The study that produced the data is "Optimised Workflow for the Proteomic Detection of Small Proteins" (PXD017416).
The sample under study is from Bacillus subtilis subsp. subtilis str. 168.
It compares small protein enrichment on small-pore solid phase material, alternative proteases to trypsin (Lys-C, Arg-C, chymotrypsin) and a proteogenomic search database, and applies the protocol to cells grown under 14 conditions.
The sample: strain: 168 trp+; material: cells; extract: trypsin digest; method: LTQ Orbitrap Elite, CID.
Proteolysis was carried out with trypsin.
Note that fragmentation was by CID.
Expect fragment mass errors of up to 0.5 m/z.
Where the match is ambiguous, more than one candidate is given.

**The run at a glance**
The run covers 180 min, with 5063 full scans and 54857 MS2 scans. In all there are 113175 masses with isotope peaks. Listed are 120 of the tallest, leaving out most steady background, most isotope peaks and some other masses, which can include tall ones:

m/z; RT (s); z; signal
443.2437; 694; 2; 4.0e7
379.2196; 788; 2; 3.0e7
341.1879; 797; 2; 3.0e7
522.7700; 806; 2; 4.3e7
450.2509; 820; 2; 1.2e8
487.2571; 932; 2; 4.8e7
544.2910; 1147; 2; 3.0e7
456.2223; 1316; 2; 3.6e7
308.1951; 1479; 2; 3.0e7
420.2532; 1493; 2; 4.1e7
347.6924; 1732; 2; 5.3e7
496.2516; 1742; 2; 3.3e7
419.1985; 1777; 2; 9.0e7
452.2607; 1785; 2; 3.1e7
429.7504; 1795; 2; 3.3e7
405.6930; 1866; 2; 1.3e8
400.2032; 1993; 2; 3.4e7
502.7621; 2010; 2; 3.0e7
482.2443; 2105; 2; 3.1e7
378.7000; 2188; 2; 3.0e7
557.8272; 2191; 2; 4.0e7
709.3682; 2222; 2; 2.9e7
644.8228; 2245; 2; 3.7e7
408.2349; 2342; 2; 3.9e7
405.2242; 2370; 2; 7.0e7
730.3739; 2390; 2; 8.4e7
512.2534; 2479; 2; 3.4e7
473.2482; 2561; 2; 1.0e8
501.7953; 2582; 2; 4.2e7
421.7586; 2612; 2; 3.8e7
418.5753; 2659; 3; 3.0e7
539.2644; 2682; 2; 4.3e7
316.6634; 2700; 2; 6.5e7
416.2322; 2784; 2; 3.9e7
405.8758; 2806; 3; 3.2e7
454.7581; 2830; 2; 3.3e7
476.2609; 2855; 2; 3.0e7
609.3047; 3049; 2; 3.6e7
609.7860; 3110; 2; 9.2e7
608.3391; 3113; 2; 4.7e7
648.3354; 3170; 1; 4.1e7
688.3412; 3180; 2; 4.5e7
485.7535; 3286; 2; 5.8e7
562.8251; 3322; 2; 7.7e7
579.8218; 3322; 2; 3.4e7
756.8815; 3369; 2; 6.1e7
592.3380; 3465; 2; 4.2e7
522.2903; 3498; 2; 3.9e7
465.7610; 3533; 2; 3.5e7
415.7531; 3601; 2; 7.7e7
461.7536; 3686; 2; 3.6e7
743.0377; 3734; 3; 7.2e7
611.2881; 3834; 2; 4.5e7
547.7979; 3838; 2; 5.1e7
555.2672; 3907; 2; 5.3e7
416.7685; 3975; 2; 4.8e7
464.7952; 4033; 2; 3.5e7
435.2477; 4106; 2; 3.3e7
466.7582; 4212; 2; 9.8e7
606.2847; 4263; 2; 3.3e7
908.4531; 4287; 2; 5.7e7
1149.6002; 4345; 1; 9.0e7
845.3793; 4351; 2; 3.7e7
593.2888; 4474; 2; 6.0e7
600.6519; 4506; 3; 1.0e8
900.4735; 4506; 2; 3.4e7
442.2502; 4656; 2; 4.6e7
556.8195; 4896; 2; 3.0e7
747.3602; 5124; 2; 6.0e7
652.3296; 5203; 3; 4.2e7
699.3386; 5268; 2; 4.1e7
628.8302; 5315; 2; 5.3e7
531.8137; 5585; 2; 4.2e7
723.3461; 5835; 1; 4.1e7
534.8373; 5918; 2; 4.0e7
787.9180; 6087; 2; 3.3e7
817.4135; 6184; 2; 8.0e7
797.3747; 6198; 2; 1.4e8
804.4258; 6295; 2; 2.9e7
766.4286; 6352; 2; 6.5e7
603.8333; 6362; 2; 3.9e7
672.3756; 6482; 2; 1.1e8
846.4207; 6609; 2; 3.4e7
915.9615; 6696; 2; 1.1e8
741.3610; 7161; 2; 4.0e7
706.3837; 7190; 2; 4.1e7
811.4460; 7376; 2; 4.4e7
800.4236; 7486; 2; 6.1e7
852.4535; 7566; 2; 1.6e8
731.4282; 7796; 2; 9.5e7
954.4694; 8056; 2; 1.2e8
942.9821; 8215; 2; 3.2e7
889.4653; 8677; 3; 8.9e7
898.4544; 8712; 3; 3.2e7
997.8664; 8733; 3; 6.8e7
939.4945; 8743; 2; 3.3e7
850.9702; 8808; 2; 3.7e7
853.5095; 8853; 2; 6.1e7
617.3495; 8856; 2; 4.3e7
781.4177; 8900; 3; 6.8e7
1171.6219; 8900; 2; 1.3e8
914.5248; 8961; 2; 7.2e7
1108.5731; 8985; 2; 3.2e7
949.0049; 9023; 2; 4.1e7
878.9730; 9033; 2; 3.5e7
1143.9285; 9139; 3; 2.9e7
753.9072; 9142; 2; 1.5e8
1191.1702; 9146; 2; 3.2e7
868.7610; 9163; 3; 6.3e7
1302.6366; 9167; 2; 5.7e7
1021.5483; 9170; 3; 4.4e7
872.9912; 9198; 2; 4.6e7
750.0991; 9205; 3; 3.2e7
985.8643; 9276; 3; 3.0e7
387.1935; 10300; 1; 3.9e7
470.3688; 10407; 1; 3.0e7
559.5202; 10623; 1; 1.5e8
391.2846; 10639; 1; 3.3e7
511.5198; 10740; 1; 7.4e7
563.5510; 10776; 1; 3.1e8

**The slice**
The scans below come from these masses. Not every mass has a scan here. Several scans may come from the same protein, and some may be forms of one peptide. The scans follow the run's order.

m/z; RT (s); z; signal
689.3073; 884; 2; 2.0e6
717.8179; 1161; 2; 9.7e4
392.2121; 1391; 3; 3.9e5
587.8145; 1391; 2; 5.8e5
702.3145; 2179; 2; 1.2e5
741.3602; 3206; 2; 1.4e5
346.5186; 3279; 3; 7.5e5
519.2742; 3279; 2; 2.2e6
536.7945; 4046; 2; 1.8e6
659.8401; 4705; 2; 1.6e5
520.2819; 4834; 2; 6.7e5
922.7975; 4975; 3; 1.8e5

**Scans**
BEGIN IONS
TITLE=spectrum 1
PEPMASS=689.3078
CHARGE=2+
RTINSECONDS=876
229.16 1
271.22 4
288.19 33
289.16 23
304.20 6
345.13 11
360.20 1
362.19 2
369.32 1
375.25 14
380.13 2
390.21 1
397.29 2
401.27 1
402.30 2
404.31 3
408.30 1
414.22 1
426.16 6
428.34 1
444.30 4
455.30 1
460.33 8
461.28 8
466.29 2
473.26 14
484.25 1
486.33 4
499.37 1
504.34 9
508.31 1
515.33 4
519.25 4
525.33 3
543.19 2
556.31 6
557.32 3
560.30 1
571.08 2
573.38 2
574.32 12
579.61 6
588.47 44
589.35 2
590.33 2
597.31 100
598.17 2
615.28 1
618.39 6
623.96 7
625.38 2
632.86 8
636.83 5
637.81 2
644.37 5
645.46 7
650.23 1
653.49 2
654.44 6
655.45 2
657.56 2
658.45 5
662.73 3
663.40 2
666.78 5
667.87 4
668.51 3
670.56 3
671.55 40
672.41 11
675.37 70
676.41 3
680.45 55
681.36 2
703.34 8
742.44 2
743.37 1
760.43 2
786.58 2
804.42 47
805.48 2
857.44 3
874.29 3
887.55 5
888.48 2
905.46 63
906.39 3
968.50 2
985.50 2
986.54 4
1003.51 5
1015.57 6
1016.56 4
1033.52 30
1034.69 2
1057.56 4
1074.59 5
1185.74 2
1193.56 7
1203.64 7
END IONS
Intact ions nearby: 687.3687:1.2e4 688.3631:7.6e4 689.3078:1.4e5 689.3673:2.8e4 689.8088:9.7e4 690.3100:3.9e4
Fragment annotation: {"304.20": "y2+", "345.13": "b3+", "375.25": "y3+", "473.26": "b4+", "486.33": "y4-H2O+", "504.34": "y4+", "556.31": "b5-H2O+", "574.32": "b5+", "588.47": "y10-H2O++", "597.31": "y10++", "618.39": "y5+", "632.86": "y11++", "675.37": "y6+", "676.41": "y6+ isotope", "680.45": "p-H2O++", "703.34": "b6+", "742.44": "b7-H2O+", "760.43": "b7+", "804.42": "y7+", "805.48": "y7+ isotope", "857.44": "b8-NH3+", "905.46": "y8+", "906.39": "y8+ isotope", "985.50": "b9-H2O+", "986.54": "b9-NH3+", "1003.51": "b9+", "1015.57": "y9-H2O+", "1033.52": "y9+", "1034.69": "y9+ isotope", "1057.56": "b10-NH3+", "1074.59": "b10+", "1193.56": "y10+", "1203.64": "b11+"}
Call: LAC(cam)QTEGNEAER 99%
Protein: UPF0738 protein YjbL (yjbL, O31610)

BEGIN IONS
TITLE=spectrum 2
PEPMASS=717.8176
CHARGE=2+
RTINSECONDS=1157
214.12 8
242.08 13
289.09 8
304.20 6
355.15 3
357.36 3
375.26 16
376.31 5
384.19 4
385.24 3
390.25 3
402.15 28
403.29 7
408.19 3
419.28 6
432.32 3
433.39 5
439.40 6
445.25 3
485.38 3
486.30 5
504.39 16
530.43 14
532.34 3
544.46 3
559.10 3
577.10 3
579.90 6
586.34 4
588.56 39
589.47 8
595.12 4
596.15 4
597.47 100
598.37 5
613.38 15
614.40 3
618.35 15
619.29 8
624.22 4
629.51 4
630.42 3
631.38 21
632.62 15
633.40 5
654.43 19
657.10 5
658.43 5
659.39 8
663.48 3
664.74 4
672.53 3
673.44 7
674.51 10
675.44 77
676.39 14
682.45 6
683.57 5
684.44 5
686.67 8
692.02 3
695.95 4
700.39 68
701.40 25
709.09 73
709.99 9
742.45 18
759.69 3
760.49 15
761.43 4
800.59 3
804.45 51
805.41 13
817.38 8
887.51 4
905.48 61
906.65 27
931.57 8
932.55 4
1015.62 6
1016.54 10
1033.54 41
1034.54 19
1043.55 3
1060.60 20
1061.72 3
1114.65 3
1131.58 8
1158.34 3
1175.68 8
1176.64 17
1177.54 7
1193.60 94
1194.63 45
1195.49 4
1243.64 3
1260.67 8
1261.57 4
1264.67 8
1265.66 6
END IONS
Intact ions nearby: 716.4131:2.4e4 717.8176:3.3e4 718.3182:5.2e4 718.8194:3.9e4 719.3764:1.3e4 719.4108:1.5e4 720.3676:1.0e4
Against scan 1, this peptide measures about 57.02 Da heavier. Recurring here: that scan's y4+, y5+, y6+, y7+, y8+, y9+, y10+ and y10++. Moved by the same mass: scan 1's b3+ to 402.15, b4+ to 530.43, b5+ to 631.38, b6+ to 760.49, b7+ to 817.38.
Fragment annotation: {"304.20": "y2+", "357.36": "y3-H2O+", "375.26": "y3+", "376.31": "y3+ isotope", "384.19": "b3-H2O+", "402.15": "b3+", "403.29": "b3+ isotope", "486.30": "y4-H2O+", "504.39": "y4+", "530.43": "b4+", "588.56": "y10-H2O++", "597.47": "y10++", "613.38": "b5-H2O+", "618.35": "y5+", "631.38": "b5+", "658.43": "y6-NH3+", "675.44": "y6+", "676.39": "y6+ isotope", "709.09": "p-H2O++", "742.45": "b6-H2O+", "760.49": "b6+", "761.43": "b6+ isotope", "804.45": "y7+", "805.41": "y7+ isotope", "817.38": "b7+", "887.51": "y8-H2O+", "905.48": "y8+", "906.65": "y8+ isotope", "931.57": "b8+", "932.55": "b8+ isotope", "1015.62": "y9-H2O+", "1016.54": "y9-NH3+", "1033.54": "y9+", "1034.54": "y9+ isotope", "1043.55": "b9-NH3+", "1060.60": "b9+", "1061.72": "b9+ isotope", "1131.58": "b10+", "1176.64": "y10-NH3+", "1177.54": "y10-NH3+ isotope", "1193.60": "y10+", "1194.63": "y10+ isotope", "1243.64": "b11-NH3+", "1260.67": "b11+", "1261.57": "b11+ isotope", "1264.67": "y11+", "1265.66": "y11+ isotope"}
Call: (cam)-LAC(cam)QTEGNEAER 80%
Protein: UPF0738 protein YjbL (yjbL, O31610), if the peptide is right

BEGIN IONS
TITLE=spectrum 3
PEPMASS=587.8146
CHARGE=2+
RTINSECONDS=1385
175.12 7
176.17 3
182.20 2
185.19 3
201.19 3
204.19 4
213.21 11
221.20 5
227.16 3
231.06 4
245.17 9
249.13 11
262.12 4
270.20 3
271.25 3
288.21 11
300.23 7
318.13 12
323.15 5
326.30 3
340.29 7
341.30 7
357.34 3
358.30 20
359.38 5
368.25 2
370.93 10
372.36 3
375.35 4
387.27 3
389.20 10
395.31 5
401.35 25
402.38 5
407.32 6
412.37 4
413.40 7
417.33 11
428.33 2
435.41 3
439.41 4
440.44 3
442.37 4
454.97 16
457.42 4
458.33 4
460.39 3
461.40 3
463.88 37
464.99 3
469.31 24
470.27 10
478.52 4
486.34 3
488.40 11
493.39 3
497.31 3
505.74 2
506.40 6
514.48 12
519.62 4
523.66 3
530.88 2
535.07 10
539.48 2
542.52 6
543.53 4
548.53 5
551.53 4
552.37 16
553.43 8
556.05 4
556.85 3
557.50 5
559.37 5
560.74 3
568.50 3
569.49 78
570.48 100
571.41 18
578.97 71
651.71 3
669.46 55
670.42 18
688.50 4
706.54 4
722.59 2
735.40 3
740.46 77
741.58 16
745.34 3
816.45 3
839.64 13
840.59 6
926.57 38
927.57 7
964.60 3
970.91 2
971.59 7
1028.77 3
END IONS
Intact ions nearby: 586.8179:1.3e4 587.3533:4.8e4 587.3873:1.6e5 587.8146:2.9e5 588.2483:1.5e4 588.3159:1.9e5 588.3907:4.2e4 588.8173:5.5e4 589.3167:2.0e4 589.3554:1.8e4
Fragment annotation: {"204.19": "y2+", "221.20": "a2+", "249.13": "b2+", "318.13": "b3-H2O+", "341.30": "y3+", "370.93": "y8++", "407.32": "a4+", "412.37": "y4+", "417.33": "b4-H2O+", "454.97": "y10-H2O++", "463.88": "y10++", "469.31": "y5+", "470.27": "y5+ isotope", "488.40": "b5-H2O+", "506.40": "b5+", "514.48": "y11++", "552.37": "y6-H2O+", "570.48": "y6+", "571.41": "y6+ isotope", "578.97": "p-H2O++", "669.46": "y7+", "670.42": "y7+ isotope", "688.50": "b7-H2O+", "740.46": "y8+", "741.58": "y8+ isotope", "745.34": "b8-H2O+", "816.45": "b9-H2O+", "839.64": "y9+", "840.59": "y9+ isotope", "926.57": "y10+", "927.57": "y10+ isotope", "971.59": "b10+"}
Call: FTSVAVTGAHGK 99%
Protein: UDP-N-acetylmuramate--L-alanine ligase (murC, P40778)

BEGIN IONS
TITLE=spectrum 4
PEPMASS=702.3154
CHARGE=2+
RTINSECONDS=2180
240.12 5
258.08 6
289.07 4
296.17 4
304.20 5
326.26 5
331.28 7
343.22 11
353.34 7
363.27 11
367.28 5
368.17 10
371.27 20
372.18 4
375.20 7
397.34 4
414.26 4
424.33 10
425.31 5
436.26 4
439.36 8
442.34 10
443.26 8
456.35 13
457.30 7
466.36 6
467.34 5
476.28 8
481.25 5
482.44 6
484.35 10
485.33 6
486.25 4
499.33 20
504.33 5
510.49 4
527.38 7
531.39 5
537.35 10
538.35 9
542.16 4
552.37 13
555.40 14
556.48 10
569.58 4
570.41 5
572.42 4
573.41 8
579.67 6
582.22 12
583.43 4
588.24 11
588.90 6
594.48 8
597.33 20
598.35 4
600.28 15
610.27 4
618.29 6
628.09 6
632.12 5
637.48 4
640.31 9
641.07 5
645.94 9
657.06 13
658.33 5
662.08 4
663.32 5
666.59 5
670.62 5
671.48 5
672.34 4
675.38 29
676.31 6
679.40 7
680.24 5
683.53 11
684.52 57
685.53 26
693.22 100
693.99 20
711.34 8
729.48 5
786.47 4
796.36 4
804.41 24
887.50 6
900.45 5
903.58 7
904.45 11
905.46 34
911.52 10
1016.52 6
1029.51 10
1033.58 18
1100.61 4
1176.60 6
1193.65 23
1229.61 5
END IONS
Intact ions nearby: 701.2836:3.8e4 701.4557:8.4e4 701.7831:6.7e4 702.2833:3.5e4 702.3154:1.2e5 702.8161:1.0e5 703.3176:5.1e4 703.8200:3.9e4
Compared with scan 1, this peptide measures about 26.02 Da heavier. Shared peaks include scan 1's y4+, y5+, y6+, y7+, y8+, y9+, y10+ and y10++. Shifted by that mass: scan 1's b3+ to 371.27, b4+ to 499.33, b5+ to 600.28, b6+ to 729.48, b9+ to 1029.51.
Fragment annotation: {"304.20": "y2+", "343.22": "a3+", "371.27": "b3+", "372.18": "b3+ isotope", "375.20": "y3+", "481.25": "b4-H2O+", "499.33": "b4+", "504.33": "y4+", "572.42": "a5+", "597.33": "y10++", "600.28": "b5+", "618.29": "y5+", "658.33": "y6-NH3+", "675.38": "y6+", "676.31": "y6+ isotope", "693.22": "p-H2O++", "711.34": "b6-H2O+", "729.48": "b6+", "804.41": "y7+", "887.50": "y8-H2O+", "900.45": "b8+", "905.46": "y8+", "1016.52": "y9-NH3+", "1029.51": "b9+", "1033.58": "y9+", "1100.61": "b10+", "1176.60": "y10-NH3+", "1193.65": "y10+", "1229.61": "b11+"}
Call: (+26)-LAC(cam)QTEGNEAER 85%
Protein: UPF0738 protein YjbL (yjbL, O31610)

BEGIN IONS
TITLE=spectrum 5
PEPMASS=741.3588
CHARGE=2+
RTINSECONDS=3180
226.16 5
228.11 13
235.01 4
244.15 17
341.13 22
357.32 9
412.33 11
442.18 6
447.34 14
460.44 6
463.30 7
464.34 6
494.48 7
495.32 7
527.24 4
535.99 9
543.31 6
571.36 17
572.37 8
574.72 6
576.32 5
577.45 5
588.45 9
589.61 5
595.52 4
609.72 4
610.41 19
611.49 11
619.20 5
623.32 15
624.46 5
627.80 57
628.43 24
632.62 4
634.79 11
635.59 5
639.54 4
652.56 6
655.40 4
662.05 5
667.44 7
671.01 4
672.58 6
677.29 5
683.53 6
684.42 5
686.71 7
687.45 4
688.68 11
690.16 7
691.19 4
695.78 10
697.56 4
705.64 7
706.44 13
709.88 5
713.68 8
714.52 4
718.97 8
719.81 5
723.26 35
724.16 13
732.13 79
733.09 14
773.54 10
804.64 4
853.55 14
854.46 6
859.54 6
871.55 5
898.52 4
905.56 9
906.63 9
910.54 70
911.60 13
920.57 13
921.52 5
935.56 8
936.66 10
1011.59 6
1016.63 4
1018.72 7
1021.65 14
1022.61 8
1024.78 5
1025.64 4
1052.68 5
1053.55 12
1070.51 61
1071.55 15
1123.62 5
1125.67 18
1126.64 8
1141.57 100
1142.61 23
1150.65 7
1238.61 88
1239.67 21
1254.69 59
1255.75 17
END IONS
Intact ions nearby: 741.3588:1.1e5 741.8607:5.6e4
Fragment annotation: {"226.16": "y2-H2O+", "228.11": "b2+", "244.15": "y2+", "341.13": "b3+", "357.32": "y3+", "412.33": "b4+", "494.48": "y4+", "535.99": "y9++", "571.36": "y10++", "623.32": "y5+", "624.46": "y5+ isotope", "627.80": "y11++", "732.13": "p-H2O++", "853.55": "y7+", "854.46": "y7+ isotope", "859.54": "b8+", "910.54": "y8+", "911.60": "y8+ isotope", "1053.55": "y9-NH3+", "1070.51": "y9+", "1071.55": "y9+ isotope", "1123.62": "y10-H2O+", "1125.67": "b10+", "1126.64": "b10+ isotope", "1141.57": "y10+", "1142.61": "y10+ isotope", "1238.61": "b11+", "1239.67": "b11+ isotope", "1254.69": "y11+", "1255.75": "y11+ isotope"}
Call: (cam)-GIIAC(cam)GDDEHLPK 85%
Protein: UDP-N-acetylmuramate--L-alanine ligase (murC, P40778)

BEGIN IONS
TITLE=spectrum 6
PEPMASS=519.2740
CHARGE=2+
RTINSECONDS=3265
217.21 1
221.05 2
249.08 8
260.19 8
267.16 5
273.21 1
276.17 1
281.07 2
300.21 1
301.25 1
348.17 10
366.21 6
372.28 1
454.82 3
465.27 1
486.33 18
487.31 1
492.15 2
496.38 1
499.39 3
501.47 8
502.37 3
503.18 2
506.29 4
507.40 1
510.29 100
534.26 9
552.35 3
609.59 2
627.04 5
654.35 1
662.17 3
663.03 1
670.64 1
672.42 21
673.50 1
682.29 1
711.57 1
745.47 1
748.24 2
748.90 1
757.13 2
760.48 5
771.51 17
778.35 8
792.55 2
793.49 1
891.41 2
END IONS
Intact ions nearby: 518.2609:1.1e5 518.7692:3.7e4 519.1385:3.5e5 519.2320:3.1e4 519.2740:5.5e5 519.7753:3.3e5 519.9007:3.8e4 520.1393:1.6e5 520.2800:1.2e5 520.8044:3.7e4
Fragment annotation: {"249.08": "b2-H2O+", "260.19": "y2+", "267.16": "b2+", "348.17": "b3-H2O+", "366.21": "b3+", "454.82": "y7++", "486.33": "y4+", "487.31": "y4+ isotope", "510.29": "p-H2O++", "534.26": "b4-H2O+", "552.35": "b4+", "672.42": "y5+", "673.50": "y5+ isotope", "760.48": "b6-H2O+", "771.51": "y6+", "778.35": "b6+"}
Call: EHVWPELK 99%
Protein: UPF0738 protein YjbL (yjbL, O31610)

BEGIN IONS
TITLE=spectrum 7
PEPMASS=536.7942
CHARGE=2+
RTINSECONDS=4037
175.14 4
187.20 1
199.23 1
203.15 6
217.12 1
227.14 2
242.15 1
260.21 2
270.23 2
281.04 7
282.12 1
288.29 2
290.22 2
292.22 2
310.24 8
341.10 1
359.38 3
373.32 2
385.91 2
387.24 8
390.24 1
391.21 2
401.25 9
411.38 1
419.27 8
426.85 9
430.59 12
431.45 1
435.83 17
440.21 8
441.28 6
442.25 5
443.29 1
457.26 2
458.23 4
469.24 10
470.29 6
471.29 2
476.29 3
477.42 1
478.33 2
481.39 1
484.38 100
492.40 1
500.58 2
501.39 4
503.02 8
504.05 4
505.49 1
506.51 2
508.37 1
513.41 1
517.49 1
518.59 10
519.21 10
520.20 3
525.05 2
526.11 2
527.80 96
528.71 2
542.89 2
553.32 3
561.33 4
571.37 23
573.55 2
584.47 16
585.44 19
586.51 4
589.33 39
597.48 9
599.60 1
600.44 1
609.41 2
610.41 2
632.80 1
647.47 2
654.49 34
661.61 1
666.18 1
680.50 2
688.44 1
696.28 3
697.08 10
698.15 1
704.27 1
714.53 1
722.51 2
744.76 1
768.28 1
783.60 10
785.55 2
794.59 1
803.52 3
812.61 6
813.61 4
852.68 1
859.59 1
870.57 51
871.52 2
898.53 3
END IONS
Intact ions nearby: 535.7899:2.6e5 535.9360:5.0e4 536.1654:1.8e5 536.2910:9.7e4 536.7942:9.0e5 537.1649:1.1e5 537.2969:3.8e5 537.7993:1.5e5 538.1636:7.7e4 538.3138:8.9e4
Fragment annotation: {"203.15": "b2+", "387.24": "y3+", "401.25": "b4-H2O+", "419.27": "b4+", "426.85": "y8-H2O++", "435.83": "y8++", "458.23": "b5-H2O+", "476.29": "b5+", "477.42": "b5+ isotope", "484.38": "y4+", "501.39": "y9++", "527.80": "p-H2O++", "561.33": "a6+", "571.37": "b6-H2O+", "589.33": "b6+", "597.48": "y5+", "654.49": "y6+", "783.60": "y7+", "870.57": "y8+", "871.52": "y8+ isotope", "898.53": "b9+"}
Call: AMSEGIPVIR 99%
Protein: UDP-N-acetylmuramate--L-alanine ligase (murC, P40778)

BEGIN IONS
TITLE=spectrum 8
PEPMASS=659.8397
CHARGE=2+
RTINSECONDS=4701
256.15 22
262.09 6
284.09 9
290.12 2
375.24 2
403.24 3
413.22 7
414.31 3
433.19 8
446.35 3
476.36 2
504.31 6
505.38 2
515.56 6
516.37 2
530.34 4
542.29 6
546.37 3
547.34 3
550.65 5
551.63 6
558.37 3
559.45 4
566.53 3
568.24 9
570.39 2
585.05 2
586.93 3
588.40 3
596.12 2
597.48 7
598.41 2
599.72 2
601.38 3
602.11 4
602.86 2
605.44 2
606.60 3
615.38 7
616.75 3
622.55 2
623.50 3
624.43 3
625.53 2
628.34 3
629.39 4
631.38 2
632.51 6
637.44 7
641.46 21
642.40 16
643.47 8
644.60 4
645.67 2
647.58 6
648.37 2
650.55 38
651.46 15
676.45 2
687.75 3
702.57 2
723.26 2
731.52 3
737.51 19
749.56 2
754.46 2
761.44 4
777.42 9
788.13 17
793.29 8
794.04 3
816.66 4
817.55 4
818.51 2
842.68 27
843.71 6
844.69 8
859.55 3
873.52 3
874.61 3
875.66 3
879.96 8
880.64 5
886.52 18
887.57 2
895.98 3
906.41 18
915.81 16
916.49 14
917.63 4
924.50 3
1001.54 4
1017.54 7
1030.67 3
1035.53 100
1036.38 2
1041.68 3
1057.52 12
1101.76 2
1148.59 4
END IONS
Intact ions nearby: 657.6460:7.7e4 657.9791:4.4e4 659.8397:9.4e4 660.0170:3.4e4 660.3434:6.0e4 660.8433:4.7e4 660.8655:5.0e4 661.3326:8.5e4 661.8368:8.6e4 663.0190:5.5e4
Fragment annotation: {"256.15": "a2+", "284.09": "b2+", "413.22": "b3+", "414.31": "b3+ isotope", "446.35": "y4+", "530.34": "y5-NH3+", "542.29": "b4+", "547.34": "y5+", "650.55": "p-H2O++", "777.42": "y7+", "906.41": "y8+", "1017.54": "y9-H2O+", "1035.53": "y9+", "1036.38": "y9+ isotope", "1148.59": "y10+"}
Call: (cam)-LIEEDDTSVLK 70%
Protein: UDP-N-acetylmuramate--L-alanine ligase (murC, P40778), if the peptide is right

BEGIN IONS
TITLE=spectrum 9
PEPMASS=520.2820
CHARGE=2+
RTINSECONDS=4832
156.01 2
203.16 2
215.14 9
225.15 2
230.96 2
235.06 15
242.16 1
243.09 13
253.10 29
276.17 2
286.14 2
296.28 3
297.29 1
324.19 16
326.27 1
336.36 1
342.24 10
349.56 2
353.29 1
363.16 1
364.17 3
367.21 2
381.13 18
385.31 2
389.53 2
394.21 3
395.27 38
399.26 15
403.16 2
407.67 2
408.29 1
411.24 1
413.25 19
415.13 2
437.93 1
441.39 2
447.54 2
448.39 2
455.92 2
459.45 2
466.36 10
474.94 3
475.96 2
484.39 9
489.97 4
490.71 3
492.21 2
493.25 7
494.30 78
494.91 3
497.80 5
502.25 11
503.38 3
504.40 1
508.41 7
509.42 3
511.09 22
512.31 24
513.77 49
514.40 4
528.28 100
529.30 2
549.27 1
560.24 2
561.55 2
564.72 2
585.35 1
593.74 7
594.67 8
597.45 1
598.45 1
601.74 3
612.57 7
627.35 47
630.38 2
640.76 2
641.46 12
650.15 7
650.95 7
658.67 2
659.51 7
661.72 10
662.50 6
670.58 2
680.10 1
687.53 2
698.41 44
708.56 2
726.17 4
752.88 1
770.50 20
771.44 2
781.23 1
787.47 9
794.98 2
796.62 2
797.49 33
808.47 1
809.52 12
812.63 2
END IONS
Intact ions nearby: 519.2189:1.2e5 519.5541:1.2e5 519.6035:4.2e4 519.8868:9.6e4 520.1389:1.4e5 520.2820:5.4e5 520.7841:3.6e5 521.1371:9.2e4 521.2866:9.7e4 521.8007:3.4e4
Fragment annotation: {"156.01": "y1+", "215.14": "a2+", "235.06": "y2-H2O+", "243.09": "b2+", "253.10": "y2+", "324.19": "b3-H2O+", "342.24": "b3+", "364.17": "y3-NH3+", "381.13": "y3+", "385.31": "a4+", "395.27": "b4-H2O+", "399.26": "y7++", "413.25": "b4+", "494.30": "b5-H2O+", "512.31": "b5+", "528.28": "y4+", "529.30": "y4+ isotope", "627.35": "y5+", "641.46": "b6-H2O+", "659.51": "b6+", "698.41": "y6+", "770.50": "b7-NH3+", "771.44": "b7-NH3+ isotope", "787.47": "b7+", "797.49": "y7+"}
Call: EIVAVFQPH 99%
Protein: UDP-N-acetylmuramate--L-alanine ligase (murC, P40778)

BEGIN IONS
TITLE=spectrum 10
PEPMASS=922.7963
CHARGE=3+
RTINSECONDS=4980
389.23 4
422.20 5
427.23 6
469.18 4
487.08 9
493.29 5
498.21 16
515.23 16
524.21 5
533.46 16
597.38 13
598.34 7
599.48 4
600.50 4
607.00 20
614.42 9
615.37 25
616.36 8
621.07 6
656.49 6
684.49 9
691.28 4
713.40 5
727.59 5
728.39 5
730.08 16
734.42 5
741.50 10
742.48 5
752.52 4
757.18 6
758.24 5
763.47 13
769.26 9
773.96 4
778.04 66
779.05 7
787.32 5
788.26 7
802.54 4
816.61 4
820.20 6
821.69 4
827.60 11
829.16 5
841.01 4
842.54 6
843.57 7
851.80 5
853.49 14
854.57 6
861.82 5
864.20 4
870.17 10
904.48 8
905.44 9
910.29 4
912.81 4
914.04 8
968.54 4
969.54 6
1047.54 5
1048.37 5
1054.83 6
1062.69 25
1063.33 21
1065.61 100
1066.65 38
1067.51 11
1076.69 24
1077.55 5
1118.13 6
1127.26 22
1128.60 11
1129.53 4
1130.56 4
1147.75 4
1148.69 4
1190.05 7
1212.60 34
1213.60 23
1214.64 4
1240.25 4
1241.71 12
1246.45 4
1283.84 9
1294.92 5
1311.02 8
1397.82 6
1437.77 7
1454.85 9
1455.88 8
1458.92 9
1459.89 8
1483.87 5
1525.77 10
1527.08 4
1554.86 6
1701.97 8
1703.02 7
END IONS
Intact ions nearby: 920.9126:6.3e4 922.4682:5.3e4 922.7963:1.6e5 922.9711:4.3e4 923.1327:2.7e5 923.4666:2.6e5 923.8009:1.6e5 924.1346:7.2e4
Fragment annotation: {"389.23": "y3+", "427.23": "y7++", "498.21": "b5-NH3+", "515.23": "b5+", "533.46": "y9++", "597.38": "y5-H2O+", "607.00": "y10++", "615.37": "y5+", "616.36": "y5+ isotope", "734.42": "y6-H2O+", "752.52": "y6+", "763.47": "y14++", "778.04": "b16++", "853.49": "y7+", "854.57": "y7+ isotope", "968.54": "y8+", "1047.54": "y9-H2O+", "1048.37": "y9-H2O+ isotope", "1062.69": "y20++", "1065.61": "y9+", "1066.65": "y9+ isotope", "1076.69": "b21++", "1128.60": "b11+", "1129.53": "b11+ isotope", "1212.60": "y10+", "1213.60": "y10+ isotope", "1240.25": "y23++", "1241.71": "b12+", "1283.84": "y11+", "1311.02": "b25++", "1397.82": "y12+", "1454.85": "y13+", "1455.88": "y13+ isotope", "1483.87": "b15+", "1525.77": "y14+", "1554.86": "b16+", "1701.97": "b17+", "1703.02": "b17+ isotope"}
Call: SAENIKPGMTVIAGNAFPDTHPEIEK 99%
Protein: UDP-N-acetylmuramate--L-alanine ligase (murC, P40778)

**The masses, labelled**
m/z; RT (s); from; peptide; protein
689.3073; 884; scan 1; LAC(cam)QTEGNEAER; yjbL
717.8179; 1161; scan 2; (cam)-LAC(cam)QTEGNEAER (uncertain); yjbL, if the peptide is right
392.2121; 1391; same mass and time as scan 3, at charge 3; FTSVAVTGAHGK; murC
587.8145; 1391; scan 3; FTSVAVTGAHGK; murC
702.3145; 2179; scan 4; (+26)-LAC(cam)QTEGNEAER; yjbL
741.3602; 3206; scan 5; (cam)-GIIAC(cam)GDDEHLPK; murC
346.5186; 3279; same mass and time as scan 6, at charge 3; EHVWPELK; yjbL
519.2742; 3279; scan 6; EHVWPELK; yjbL
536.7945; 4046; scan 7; AMSEGIPVIR; murC
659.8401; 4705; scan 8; (cam)-LIEEDDTSVLK (uncertain); murC, if the peptide is right
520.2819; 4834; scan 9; EIVAVFQPH; murC
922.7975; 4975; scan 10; SAENIKPGMTVIAGNAFPDTHPEIEK; murC

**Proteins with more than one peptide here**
- Scans 1, 4 and 6: 2 peptides of UPF0738 protein YjbL (yjbL, O31610). These scans cover residues 19-30 and 62-69 of its 122 residues. Scan 2 may belong here too.
- Scans 3, 5, 7, 9 and 10: 5 peptides of UDP-N-acetylmuramate--L-alanine ligase (murC, P40778). These scans cover residues 54-89, 101-112, 199-211 and 335-343 of its 432 residues. Scan 8 may belong here too.